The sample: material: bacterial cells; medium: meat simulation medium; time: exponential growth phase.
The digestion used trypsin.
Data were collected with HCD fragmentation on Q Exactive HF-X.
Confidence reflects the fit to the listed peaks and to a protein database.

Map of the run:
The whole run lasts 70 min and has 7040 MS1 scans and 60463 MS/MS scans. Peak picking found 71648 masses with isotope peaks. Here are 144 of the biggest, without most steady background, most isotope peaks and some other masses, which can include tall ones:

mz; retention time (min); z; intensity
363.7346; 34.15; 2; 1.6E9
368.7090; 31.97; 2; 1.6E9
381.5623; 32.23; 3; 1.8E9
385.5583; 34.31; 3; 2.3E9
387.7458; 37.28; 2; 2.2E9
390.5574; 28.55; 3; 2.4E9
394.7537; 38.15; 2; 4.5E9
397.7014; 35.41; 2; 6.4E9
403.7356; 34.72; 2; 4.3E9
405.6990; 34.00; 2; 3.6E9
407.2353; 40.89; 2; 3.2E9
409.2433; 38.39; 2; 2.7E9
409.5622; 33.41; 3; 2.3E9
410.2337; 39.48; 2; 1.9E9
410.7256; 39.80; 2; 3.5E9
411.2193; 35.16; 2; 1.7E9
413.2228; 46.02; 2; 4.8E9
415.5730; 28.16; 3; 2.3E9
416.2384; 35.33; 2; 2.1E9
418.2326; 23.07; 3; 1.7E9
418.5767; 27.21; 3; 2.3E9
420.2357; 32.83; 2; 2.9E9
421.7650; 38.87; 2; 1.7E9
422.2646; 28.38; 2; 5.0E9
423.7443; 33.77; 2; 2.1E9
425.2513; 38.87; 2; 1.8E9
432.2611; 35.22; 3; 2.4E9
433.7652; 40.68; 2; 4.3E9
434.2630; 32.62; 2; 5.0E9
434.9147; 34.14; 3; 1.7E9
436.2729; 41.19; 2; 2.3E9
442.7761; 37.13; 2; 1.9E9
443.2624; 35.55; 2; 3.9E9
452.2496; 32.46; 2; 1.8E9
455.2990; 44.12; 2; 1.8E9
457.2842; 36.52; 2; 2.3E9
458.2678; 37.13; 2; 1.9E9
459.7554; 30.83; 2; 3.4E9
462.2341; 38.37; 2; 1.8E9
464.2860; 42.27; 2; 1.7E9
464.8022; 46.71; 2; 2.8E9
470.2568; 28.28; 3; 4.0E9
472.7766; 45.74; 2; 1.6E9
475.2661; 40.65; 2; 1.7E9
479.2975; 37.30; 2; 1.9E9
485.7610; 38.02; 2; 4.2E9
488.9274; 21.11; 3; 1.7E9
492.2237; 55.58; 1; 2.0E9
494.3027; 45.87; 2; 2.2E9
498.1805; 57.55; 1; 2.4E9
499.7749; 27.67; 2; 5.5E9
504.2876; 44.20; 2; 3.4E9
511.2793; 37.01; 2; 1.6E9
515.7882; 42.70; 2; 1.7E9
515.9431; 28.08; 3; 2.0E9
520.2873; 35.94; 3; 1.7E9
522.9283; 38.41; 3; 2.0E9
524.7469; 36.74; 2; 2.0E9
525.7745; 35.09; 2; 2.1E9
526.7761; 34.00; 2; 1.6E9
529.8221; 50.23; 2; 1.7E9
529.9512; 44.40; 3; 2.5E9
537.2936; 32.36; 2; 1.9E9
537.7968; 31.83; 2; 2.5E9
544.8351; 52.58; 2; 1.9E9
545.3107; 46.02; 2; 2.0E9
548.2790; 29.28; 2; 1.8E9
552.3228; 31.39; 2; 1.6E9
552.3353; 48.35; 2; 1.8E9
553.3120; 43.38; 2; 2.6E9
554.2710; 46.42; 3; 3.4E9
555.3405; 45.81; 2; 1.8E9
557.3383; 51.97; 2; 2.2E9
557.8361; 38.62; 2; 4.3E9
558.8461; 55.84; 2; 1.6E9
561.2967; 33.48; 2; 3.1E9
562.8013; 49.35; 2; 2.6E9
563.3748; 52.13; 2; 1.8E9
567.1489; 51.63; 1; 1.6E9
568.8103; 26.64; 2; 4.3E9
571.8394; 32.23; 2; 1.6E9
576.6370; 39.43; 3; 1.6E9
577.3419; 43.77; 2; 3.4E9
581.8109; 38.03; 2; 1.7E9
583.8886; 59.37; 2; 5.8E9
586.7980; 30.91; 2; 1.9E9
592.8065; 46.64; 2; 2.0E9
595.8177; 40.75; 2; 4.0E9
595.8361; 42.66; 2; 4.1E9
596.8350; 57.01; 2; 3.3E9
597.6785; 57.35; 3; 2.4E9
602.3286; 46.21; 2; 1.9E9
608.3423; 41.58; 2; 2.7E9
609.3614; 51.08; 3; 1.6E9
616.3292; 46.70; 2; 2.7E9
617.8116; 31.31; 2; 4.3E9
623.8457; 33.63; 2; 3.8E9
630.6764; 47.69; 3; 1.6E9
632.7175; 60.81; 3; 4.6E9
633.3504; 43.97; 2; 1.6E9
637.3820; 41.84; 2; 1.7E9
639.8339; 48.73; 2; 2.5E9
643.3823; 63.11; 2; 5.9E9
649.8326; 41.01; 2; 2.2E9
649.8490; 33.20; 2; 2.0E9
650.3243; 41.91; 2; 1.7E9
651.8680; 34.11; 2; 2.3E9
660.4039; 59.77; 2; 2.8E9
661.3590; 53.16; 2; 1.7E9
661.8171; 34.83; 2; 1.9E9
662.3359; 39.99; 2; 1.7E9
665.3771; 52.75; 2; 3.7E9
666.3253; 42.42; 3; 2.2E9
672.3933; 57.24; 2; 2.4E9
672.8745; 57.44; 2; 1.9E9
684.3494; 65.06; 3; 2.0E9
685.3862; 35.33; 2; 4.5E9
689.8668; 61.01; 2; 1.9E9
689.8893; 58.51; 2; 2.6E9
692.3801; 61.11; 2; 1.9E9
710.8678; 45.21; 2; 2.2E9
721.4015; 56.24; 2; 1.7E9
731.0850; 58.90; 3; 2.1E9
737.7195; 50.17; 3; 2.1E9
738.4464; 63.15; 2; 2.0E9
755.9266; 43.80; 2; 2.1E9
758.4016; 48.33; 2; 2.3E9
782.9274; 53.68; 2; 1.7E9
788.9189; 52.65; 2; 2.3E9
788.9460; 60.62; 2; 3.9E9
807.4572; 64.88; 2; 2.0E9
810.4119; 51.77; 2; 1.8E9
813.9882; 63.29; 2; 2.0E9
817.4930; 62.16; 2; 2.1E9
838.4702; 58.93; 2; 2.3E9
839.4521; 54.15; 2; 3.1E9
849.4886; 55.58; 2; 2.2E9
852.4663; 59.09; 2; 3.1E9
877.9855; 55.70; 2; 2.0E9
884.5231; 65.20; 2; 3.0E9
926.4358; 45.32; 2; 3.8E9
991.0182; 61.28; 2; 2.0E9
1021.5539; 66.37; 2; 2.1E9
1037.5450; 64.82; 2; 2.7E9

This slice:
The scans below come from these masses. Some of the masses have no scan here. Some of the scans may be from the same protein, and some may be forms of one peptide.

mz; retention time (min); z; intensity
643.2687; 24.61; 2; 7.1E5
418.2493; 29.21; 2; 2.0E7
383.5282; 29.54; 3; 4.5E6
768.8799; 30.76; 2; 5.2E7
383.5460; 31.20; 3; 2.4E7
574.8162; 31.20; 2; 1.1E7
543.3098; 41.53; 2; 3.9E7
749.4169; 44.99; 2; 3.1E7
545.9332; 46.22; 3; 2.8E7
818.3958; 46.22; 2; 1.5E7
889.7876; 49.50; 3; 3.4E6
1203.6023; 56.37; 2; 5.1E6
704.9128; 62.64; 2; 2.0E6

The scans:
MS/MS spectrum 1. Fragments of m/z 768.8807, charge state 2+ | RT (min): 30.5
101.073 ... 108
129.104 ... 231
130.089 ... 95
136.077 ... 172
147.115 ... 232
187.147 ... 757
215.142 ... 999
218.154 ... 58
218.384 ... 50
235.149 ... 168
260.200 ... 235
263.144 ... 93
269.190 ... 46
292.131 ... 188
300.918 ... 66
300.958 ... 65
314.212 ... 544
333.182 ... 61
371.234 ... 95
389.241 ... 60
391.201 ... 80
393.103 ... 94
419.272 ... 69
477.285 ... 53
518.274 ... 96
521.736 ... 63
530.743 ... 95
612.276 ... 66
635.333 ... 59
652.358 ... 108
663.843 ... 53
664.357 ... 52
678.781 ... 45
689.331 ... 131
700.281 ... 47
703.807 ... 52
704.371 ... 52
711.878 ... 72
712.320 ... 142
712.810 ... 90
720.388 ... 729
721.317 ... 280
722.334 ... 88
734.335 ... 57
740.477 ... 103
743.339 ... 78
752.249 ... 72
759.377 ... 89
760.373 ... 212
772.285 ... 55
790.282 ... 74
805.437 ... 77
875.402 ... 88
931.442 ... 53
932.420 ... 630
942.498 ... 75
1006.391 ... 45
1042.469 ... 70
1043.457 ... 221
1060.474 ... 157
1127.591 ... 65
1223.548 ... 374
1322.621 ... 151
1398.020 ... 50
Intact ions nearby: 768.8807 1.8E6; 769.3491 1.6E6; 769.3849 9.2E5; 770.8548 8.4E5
Proposed peptide: TIVYQGDAGNGQN[+0.9840]AK
ID confidence: good
Competing matches: TIVYQGDAGN[+0.9840]GQNAK (speculative)
Peak labels, assuming the first:
| m/z | ion |
|---|---|
| 101.07 | imm. Q |
| 129.10 | y1-H2O |
| 130.09 | y1-NH3 |
| 136.08 | imm. Y |
| 147.12 | y1 |
| 187.15 | a2 |
| 215.14 | b2 |
| 218.15 | y2 |
| 235.15 | internal-VY-CO |
| 263.14 | internal-VY |
| 292.13 | internal-YQ |
| 314.21 | b3 |
| 333.18 | y3 |
| 391.20 | internal-VYQ |
| 521.74 | y11-H2O^2+ |
| 530.74 | y11^2+ |
| 612.28 | y12^2+ |
| 689.33 | y7 |
| 743.34 | y8-NH3 |
| 759.38 | b7-H2O |
| 760.37 | y8 |
| 875.40 | y9 |
| 932.42 | y10 |
| 1042.47 | y11-H2O |
| 1043.46 | y11-NH3 |
| 1060.47 | y11 |
| 1223.55 | y12 |
| 1322.62 | y13 |

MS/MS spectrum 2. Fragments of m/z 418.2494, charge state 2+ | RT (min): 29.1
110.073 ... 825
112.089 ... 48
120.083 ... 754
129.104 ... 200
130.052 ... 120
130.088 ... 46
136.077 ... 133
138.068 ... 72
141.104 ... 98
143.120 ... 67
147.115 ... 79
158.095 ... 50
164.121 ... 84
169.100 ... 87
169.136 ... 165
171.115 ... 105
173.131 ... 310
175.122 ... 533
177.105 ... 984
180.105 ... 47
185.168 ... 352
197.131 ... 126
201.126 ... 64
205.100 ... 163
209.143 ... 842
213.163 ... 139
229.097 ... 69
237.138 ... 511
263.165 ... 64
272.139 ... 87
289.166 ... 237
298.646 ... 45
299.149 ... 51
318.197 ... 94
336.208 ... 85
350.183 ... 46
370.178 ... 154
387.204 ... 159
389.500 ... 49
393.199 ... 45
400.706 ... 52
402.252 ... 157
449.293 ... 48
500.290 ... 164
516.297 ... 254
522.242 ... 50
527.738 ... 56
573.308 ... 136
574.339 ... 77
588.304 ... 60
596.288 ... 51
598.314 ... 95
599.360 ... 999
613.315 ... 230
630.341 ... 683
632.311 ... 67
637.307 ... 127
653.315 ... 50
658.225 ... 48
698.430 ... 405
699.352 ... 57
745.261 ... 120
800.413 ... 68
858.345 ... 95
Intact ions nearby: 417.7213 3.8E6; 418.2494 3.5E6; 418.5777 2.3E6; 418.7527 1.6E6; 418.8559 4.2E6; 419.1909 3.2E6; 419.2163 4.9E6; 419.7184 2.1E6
Proposed peptide: HVVIPDR
ID confidence: firm
Peak labels:
| m/z | ion |
|---|---|
| 110.07 | imm. H |
| 112.09 | imm. R-NH3 |
| 158.10 | y1-NH3 |
| 175.12 | y1 |
| 185.17 | internal-VI-CO |
| 209.14 | a2 |
| 213.16 | internal-VI |
| 237.14 | b2 |
| 272.14 | y2-H2O |
| 318.20 | b3-H2O |
| 336.21 | b3 |
| 370.18 | y3-NH3 |
| 387.20 | y3 |
| 449.29 | b4 |
| 500.29 | y4 |
| 599.36 | y5 |
| 698.43 | y6 |

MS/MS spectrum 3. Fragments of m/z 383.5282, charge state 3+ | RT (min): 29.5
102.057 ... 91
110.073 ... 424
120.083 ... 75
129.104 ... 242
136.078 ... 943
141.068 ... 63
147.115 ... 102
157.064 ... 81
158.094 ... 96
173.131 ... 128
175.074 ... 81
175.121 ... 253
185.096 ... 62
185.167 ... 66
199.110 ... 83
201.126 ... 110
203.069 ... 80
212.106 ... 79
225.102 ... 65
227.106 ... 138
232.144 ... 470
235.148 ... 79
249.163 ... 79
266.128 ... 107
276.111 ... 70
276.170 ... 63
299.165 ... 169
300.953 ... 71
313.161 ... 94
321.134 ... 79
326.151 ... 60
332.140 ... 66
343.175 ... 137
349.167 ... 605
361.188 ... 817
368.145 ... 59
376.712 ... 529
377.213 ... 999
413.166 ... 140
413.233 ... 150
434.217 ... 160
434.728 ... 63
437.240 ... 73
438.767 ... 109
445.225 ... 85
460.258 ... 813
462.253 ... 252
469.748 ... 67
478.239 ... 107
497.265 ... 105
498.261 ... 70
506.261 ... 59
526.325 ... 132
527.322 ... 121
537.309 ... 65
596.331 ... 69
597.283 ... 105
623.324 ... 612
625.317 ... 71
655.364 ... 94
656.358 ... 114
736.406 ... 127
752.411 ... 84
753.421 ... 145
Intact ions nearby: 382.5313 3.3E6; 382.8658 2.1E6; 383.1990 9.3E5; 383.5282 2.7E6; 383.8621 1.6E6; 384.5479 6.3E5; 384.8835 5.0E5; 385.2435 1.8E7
Proposed peptide: M[+15.9949]GAHIYVEGR
ID confidence: firm
Peak labels:
| m/z | ion |
|---|---|
| 102.06 | imm. E |
| 110.07 | imm. H |
| 136.08 | imm. Y |
| 141.07 | b2-CH4SO |
| 158.09 | y1-NH3 |
| 175.12 | y1 |
| 212.11 | b3-CH4SO |
| 232.14 | y2 |
| 266.13 | internal-GAH |
| 343.18 | y3-H2O |
| 349.17 | b4-CH4SO |
| 361.19 | y3 |
| 413.17 | b4 |
| 437.24 | y7^2+ |
| 460.26 | y4 |
| 462.25 | b5-CH4SO |
| 623.32 | y5 |
| 625.32 | b6-CH4SO |
| 736.41 | y6 |

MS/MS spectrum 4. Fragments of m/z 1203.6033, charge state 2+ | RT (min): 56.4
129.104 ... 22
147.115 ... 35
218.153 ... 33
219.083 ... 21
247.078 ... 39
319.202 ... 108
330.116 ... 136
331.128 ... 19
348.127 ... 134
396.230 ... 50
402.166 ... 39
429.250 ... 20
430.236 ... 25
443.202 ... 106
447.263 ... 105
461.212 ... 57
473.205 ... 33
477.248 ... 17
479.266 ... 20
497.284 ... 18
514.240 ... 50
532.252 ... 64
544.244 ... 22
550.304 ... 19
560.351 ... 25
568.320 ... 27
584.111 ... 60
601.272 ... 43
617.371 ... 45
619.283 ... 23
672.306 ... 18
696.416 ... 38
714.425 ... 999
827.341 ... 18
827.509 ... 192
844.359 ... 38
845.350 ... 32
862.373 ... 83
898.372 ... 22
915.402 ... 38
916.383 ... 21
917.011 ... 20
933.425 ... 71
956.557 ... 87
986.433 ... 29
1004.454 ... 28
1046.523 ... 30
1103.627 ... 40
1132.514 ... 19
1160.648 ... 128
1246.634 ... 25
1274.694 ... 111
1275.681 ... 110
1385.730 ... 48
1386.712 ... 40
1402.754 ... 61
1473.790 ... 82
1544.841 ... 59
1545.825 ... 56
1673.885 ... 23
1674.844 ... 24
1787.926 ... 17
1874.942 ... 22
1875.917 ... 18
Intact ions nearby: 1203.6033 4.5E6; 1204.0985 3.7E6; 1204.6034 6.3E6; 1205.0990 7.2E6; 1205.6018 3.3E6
Proposed peptide: DMTIASNEAAQNGFELPGLQTAK
ID confidence: firm
Peak labels:
| m/z | ion |
|---|---|
| 129.10 | y1-H2O |
| 147.12 | y1 |
| 218.15 | y2 |
| 219.08 | a2 |
| 247.08 | b2 |
| 319.20 | y3 |
| 330.12 | b3-H2O |
| 331.13 | internal-SNE |
| 348.13 | b3 |
| 396.23 | internal-PGLQ |
| 402.17 | internal-ASNE |
| 429.25 | y4-H2O |
| 430.24 | y4-NH3 |
| 443.20 | b4-H2O |
| 447.26 | y4 |
| 461.21 | b4 |
| 514.24 | b5-H2O |
| 532.25 | b5 |
| 560.35 | y5 |
| 568.32 | internal-PGLQTA |
| 601.27 | b6-H2O |
| 617.37 | y6 |
| 619.28 | b6 |
| 696.42 | y7-H2O |
| 714.43 | y7 |
| 827.51 | y8 |
| 844.36 | b8-H2O |
| 845.35 | b8-NH3 |
| 862.37 | b8 |
| 915.40 | b9-H2O |
| 916.38 | b9-NH3 |
| 956.56 | y9 |
| 986.43 | b10-H2O |
| 1004.45 | b10 |
| 1103.63 | y10 |
| 1132.51 | b11 |
| 1160.65 | y11 |
| 1274.69 | y12 |
| 1385.73 | y13-NH3 |
| 1402.75 | y13 |
| 1473.79 | y14 |
| 1544.84 | y15 |
| 1673.89 | y16 |
| 1787.93 | y17 |
| 1874.94 | y18 |

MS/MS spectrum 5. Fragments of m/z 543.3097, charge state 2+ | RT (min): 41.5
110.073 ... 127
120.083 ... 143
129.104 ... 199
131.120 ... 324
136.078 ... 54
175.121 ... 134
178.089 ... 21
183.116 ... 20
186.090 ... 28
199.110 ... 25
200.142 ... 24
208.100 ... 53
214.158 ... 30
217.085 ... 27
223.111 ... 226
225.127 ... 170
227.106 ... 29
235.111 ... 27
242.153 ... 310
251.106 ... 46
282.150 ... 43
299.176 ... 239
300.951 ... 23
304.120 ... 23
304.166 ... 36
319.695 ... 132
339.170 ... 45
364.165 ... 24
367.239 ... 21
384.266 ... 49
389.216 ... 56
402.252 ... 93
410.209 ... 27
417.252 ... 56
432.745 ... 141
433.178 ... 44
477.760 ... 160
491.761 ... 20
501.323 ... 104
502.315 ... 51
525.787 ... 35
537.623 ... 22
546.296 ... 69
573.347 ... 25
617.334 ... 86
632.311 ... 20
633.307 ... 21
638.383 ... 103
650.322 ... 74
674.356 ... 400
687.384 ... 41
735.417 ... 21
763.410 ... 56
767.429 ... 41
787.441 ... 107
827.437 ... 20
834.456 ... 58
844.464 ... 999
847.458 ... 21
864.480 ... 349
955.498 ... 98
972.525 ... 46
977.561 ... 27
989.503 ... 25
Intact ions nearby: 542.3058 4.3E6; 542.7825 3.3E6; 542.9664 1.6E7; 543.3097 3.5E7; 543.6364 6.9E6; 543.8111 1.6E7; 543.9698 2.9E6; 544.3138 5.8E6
Proposed peptide: LQGLGAEIER
ID confidence: firm
Peak labels:
| m/z | ion |
|---|---|
| 175.12 | y1 |
| 186.09 | internal-QG |
| 214.16 | a2 |
| 225.13 | b2-NH3 |
| 242.15 | b2 |
| 282.15 | b3-NH3 |
| 299.18 | b3 |
| 304.17 | y2 |
| 417.25 | y3 |
| 477.76 | y9-H2O^2+ |
| 546.30 | y4 |
| 617.33 | y5 |
| 674.36 | y6 |
| 787.44 | y7 |
| 827.44 | y8-NH3 |
| 844.46 | y8 |
| 955.50 | y9-NH3 |
| 972.53 | y9 |
Probable second peptide in the scan: KASESFIPEHVLNR/3 at m/z 542.97, with b2 200.14, y3 402.25, y4 501.32, y5 638.38, b6 650.32, b7 763.41, y6 767.43, y7 864.48, y8 977.56, b9 989.50

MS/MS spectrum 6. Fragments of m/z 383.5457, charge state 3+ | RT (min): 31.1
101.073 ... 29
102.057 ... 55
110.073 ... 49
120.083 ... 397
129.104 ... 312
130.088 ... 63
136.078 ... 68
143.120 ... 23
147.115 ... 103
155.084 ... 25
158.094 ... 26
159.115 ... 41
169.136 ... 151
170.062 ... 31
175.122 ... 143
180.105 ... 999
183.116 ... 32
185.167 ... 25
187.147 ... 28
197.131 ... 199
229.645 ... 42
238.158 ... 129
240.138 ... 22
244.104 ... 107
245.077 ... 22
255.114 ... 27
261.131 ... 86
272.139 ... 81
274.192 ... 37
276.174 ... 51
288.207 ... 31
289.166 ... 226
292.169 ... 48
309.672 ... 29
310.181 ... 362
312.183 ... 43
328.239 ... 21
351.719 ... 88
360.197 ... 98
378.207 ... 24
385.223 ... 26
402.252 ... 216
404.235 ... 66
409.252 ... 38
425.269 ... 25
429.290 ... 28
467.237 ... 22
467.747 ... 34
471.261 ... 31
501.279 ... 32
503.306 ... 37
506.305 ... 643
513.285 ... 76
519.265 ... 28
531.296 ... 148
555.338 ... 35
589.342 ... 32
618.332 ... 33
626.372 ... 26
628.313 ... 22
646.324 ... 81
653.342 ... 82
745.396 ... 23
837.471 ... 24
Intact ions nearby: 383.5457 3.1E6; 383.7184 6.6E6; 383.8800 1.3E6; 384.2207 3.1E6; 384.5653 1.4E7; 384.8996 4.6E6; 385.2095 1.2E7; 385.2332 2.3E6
Proposed peptide: FKQVDELNR
ID confidence: firm
Peak labels:
| m/z | ion |
|---|---|
| 101.07 | imm. Q |
| 102.06 | imm. E |
| 120.08 | imm. F |
| 158.09 | y1-NH3 |
| 175.12 | y1 |
| 272.14 | y2-NH3 |
| 276.17 | b2 |
| 289.17 | y2 |
| 309.67 | b5^2+ |
| 385.22 | y3-NH3 |
| 402.25 | y3 |
| 404.24 | b3 |
| 471.26 | internal-KQVD |
| 501.28 | y8^2+ |
| 503.31 | b4 |
| 513.29 | y4-H2O |
| 531.30 | y4 |
| 618.33 | b5 |
| 628.31 | y5-H2O |
| 646.32 | y5 |
| 745.40 | y6 |

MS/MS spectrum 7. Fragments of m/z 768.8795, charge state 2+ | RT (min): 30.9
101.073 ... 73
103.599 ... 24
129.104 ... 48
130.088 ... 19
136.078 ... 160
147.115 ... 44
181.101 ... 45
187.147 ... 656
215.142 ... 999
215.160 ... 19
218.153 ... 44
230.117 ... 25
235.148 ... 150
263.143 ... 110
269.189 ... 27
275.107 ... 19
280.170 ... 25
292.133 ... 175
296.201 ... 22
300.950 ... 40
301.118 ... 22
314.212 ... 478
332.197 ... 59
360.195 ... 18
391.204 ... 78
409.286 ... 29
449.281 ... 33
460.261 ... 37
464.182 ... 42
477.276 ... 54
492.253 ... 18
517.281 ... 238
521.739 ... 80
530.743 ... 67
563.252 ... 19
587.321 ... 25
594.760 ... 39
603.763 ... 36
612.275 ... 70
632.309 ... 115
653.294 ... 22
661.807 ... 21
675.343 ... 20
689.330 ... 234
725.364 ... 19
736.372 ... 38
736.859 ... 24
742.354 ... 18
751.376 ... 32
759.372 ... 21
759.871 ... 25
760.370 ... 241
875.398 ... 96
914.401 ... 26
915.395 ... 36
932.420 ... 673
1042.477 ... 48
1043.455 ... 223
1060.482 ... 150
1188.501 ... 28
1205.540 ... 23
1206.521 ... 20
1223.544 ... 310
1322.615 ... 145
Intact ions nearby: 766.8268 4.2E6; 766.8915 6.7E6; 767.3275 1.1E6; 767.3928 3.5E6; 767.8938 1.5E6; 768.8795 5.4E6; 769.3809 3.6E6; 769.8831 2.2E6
Same precursor as scan 1 and at about the same time. A modification may sit on another residue here, which would move the fragments between the two sites. Recurring here: that scan's y8, y9, y10, y11, y11^2+, y12, y12^2+ and y13.
Proposed peptide: TIVYQGDAGN[+0.9840]GQNAK
ID confidence: firm
Peak labels:
| m/z | ion |
|---|---|
| 101.07 | imm. Q |
| 129.10 | y1-H2O |
| 130.09 | y1-NH3 |
| 136.08 | imm. Y |
| 147.12 | y1 |
| 187.15 | a2 |
| 215.14 | b2 |
| 218.15 | y2 |
| 235.15 | internal-VY-CO |
| 263.14 | internal-VY |
| 292.13 | internal-YQ |
| 296.20 | b3-H2O |
| 301.12 | internal-QGD |
| 314.21 | b3 |
| 332.20 | y3 |
| 391.20 | internal-VYQ |
| 449.28 | a4 |
| 460.26 | y4 |
| 464.18 | internal-YQGD |
| 477.28 | b4 |
| 517.28 | y5 |
| 521.74 | y11-H2O^2+ |
| 530.74 | y11^2+ |
| 587.32 | b5-H2O |
| 603.76 | y12-NH3^2+ |
| 612.28 | y12^2+ |
| 632.31 | y6 |
| 653.29 | y13-NH3^2+ |
| 661.81 | y13^2+ |
| 689.33 | y7 |
| 759.37 | b7-H2O |
| 759.87 | prec-H2O^2+ |
| 760.37 | y8 |
| 875.40 | y9 |
| 914.40 | y10-H2O |
| 915.40 | y10-NH3 |
| 932.42 | y10 |
| 1042.48 | y11-H2O |
| 1043.46 | y11-NH3 |
| 1060.48 | y11 |
| 1206.52 | y12-NH3 |
| 1223.54 | y12 |
| 1322.62 | y13 |

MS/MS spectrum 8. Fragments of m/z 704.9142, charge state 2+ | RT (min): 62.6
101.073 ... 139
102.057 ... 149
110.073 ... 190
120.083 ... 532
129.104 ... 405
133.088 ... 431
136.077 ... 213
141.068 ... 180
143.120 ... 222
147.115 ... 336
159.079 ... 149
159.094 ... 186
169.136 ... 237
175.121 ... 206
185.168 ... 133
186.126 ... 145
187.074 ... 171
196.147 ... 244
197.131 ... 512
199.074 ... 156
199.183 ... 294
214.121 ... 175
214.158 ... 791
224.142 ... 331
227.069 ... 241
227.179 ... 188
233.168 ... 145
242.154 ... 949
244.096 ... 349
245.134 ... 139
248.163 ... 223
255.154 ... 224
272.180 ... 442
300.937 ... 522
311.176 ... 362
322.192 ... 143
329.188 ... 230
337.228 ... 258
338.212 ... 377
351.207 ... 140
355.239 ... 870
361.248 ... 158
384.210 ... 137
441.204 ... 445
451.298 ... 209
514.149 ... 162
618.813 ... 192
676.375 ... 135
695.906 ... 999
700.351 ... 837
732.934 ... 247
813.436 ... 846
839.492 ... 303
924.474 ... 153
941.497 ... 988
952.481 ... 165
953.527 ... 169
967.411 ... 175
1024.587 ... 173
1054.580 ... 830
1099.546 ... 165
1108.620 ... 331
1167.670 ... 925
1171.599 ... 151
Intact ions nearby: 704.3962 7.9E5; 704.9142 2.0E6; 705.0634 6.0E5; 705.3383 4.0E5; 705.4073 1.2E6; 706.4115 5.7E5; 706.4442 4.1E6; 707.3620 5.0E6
Proposed peptide: QLLLQLSQYFR
ID confidence: firm
Peak labels:
| m/z | ion |
|---|---|
| 101.07 | a1 |
| 120.08 | imm. F |
| 136.08 | imm. Y |
| 175.12 | y1 |
| 199.18 | internal-LL-CO |
| 214.16 | a2 |
| 224.14 | b2-H2O |
| 227.18 | internal-LL |
| 242.15 | b2 |
| 311.18 | internal-QLS-H2O |
| 322.19 | y2 |
| 329.19 | internal-QLS |
| 337.23 | b3-H2O |
| 338.21 | b3-NH3 |
| 355.24 | b3 |
| 451.30 | b4-NH3 |
| 695.91 | prec-H2O^2+ |
| 700.35 | y5 |
| 813.44 | y6 |
| 924.47 | y7-NH3 |
| 941.50 | y7 |
| 1054.58 | y8 |
| 1167.67 | y9 |

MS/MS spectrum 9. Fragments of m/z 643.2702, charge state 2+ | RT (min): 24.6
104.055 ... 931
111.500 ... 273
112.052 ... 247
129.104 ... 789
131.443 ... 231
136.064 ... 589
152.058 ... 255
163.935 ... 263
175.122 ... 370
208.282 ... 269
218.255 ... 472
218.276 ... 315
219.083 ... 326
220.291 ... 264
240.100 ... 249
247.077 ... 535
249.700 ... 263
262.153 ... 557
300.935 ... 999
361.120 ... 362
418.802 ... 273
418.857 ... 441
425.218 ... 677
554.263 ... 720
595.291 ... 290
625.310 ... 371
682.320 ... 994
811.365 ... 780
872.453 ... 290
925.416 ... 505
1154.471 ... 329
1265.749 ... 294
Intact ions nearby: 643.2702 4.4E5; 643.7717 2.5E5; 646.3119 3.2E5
Proposed peptide: MDNNEQEYSR
ID confidence: firm
Peak labels:
| m/z | ion |
|---|---|
| 104.06 | imm. M |
| 175.12 | y1 |
| 219.08 | a2 |
| 247.08 | b2 |
| 262.15 | y2 |
| 361.12 | b3 |
| 425.22 | y3 |
| 554.26 | y4 |
| 682.32 | y5 |
| 811.37 | y6 |
| 925.42 | y7 |
| 1154.47 | y9 |

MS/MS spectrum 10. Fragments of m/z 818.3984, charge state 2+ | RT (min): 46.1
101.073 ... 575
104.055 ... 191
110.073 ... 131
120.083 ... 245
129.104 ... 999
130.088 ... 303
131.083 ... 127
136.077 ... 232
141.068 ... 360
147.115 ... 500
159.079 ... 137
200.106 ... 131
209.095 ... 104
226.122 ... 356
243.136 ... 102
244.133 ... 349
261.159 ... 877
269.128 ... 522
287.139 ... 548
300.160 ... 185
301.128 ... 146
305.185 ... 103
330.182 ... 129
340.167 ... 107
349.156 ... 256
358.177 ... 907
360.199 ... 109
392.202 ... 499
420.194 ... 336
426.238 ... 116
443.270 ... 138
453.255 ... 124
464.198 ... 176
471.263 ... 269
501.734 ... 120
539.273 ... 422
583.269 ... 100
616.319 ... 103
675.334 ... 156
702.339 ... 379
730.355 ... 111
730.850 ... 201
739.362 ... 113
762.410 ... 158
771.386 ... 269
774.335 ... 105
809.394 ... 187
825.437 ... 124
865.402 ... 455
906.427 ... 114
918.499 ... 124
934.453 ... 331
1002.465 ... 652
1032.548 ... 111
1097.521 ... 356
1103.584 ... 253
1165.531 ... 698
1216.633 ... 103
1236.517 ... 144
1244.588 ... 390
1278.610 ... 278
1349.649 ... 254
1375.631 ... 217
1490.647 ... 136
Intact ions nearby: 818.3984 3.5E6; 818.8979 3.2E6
Proposed peptide: GTQALYHYYFMNK
ID confidence: firm
Peak labels:
| m/z | ion |
|---|---|
| 101.07 | imm. Q |
| 104.06 | imm. M |
| 110.07 | imm. H |
| 120.08 | imm. F |
| 129.10 | y1-H2O |
| 130.09 | y1-NH3 |
| 131.08 | a2 |
| 136.08 | imm. Y |
| 141.07 | b2-H2O |
| 147.12 | y1 |
| 159.08 | b2 |
| 200.11 | internal-QA |
| 244.13 | y2-NH3 |
| 261.16 | y2 |
| 269.13 | b3-H2O |
| 287.14 | b3 |
| 330.18 | a4 |
| 340.17 | b4-H2O |
| 358.18 | b4 |
| 392.20 | y3 |
| 443.27 | a5 |
| 453.26 | b5-H2O |
| 464.20 | internal-YHY |
| 471.26 | b5 |
| 501.73 | y7^2+ |
| 539.27 | y4 |
| 583.27 | y8^2+ |
| 616.32 | b6-H2O |
| 675.33 | y10^2+ |
| 702.34 | y5 |
| 730.85 | y11-NH3^2+ |
| 739.36 | y11^2+ |
| 771.39 | b7 |
| 809.39 | prec-H2O^2+ |
| 865.40 | y6 |
| 934.45 | b8 |
| 1002.47 | y7 |
| 1097.52 | b9 |
| 1165.53 | y8 |
| 1244.59 | b10 |
| 1278.61 | y9 |
| 1349.65 | y10 |
| 1375.63 | b11 |

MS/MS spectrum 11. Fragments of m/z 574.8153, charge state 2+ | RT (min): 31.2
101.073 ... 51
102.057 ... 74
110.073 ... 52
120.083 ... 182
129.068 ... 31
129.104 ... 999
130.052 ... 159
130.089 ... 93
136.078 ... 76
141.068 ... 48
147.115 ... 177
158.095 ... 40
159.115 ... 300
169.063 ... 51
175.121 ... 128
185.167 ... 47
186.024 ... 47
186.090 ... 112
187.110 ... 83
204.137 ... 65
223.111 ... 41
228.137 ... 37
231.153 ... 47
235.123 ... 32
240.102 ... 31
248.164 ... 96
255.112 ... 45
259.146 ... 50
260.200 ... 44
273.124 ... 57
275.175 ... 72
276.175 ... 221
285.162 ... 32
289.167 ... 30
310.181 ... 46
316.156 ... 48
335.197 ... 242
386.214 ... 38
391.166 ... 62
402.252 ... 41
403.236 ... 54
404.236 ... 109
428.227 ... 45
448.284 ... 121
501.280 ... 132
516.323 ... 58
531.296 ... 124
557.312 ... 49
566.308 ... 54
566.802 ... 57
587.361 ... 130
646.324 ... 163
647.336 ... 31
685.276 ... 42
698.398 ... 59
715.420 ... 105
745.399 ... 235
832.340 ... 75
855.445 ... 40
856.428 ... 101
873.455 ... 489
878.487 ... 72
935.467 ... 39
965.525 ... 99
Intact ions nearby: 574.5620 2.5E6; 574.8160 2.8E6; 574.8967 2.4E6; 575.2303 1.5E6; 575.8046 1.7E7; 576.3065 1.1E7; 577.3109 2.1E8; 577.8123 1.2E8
The same neutral mass as scan 6, in a different charge state and at about the same time. Shared peaks include that scan's b3, y1, y2, y3, y4, y5, y6 and y8^2+.
Proposed peptide: FKQVDELNR
ID confidence: firm
Peak labels:
| m/z | ion |
|---|---|
| 101.07 | imm. Q |
| 102.06 | imm. E |
| 120.08 | imm. F |
| 158.10 | y1-NH3 |
| 175.12 | y1 |
| 259.15 | b2-NH3 |
| 276.18 | b2 |
| 289.17 | y2 |
| 402.25 | y3 |
| 404.24 | b3 |
| 428.23 | y7-H2O^2+ |
| 501.28 | y8^2+ |
| 531.30 | y4 |
| 646.32 | y5 |
| 745.40 | y6 |
| 855.45 | y7-H2O |
| 856.43 | y7-NH3 |
| 873.46 | y7 |

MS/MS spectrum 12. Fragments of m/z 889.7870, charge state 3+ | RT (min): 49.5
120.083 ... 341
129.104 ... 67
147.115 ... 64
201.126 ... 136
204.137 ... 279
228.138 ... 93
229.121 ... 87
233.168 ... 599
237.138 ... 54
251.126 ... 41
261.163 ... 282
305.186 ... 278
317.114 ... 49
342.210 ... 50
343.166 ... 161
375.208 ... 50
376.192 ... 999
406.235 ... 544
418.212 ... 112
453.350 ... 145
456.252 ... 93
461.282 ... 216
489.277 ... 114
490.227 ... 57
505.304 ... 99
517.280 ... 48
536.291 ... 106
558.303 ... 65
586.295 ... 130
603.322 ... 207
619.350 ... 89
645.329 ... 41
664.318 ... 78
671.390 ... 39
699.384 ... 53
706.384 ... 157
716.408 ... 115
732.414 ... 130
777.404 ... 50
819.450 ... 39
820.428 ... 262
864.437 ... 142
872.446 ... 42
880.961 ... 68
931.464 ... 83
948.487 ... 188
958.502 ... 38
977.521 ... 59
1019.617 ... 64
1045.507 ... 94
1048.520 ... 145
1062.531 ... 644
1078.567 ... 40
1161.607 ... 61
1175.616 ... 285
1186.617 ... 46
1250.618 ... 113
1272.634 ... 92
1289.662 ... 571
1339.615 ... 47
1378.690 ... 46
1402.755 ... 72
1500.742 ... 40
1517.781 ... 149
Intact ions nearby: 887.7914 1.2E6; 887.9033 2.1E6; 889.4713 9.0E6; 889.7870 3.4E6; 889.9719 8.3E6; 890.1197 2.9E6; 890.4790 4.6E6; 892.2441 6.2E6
Proposed peptide: HVLDAPVSGGDIGAQN[+0.9840]GTLSIM[+15.9949]VGGER
ID confidence: good
Peak labels:
| m/z | ion |
|---|---|
| 237.14 | b2 |
| 317.11 | internal-SGGD |
| 343.17 | internal-GGDI |
| 418.21 | y4 |
| 517.28 | y5 |
| 536.29 | b5 |
| 664.32 | y6 |
| 732.41 | b7 |
| 777.40 | y7 |
| 819.45 | b8 |
| 864.44 | y8 |
| 977.52 | y9 |
| 1048.52 | b11 |
| 1078.57 | y10 |
| 1161.61 | b12 |
| 1186.62 | y12-CH4SO |
| 1250.62 | y12 |
| 1289.66 | b14 |
| 1378.69 | y13 |

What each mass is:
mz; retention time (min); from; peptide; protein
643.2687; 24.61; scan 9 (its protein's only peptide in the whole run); MDNNEQEYSR; Ribonuclease G (A0A1D2LAE1) (rests on one peptide)
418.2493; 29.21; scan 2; HVVIPDR; murAB
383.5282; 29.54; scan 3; M[+15.9949]GAHIYVEGR; murAB
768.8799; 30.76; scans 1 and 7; TIVYQGDAGN[+0.9840]GQNAK; ohaC
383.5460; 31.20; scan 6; FKQVDELNR; murAB
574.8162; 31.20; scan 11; FKQVDELNR; murAB
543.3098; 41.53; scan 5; LQGLGAEIER; murAB
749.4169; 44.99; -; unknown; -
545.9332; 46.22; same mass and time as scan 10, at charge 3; GTQALYHYYFMNK; ohaC
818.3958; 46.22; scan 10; GTQALYHYYFMNK; ohaC
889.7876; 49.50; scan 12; HVLDAPVSGGDIGAQN[+0.9840]GTLSIM[+15.9949]VGGER; ohaC
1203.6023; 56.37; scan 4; DMTIASNEAAQNGFELPGLQTAK; ohaC
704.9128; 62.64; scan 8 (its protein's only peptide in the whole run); QLLLQLSQYFR; lytS (rests on one peptide)

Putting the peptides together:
- Scans 1, 4, 7, 10 and 12: 4 peptides of Beta-hydroxyacid dehydrogenase (Acts on 3-hydroxypropionate with NADP) (ohaC, A0A1D2LZN7). These scans cover residues 115-141, 157-171, 240-262 and 277-289 of its 289 residues.
- Scans 2, 3, 5, 6 and 11: 4 peptides of UDP-N-acetylglucosamine 1-carboxyvinyltransferase (murAB, A0A1D2LBL5). These scans cover residues 229-235, 335-353 and 409-418 of its 422 residues.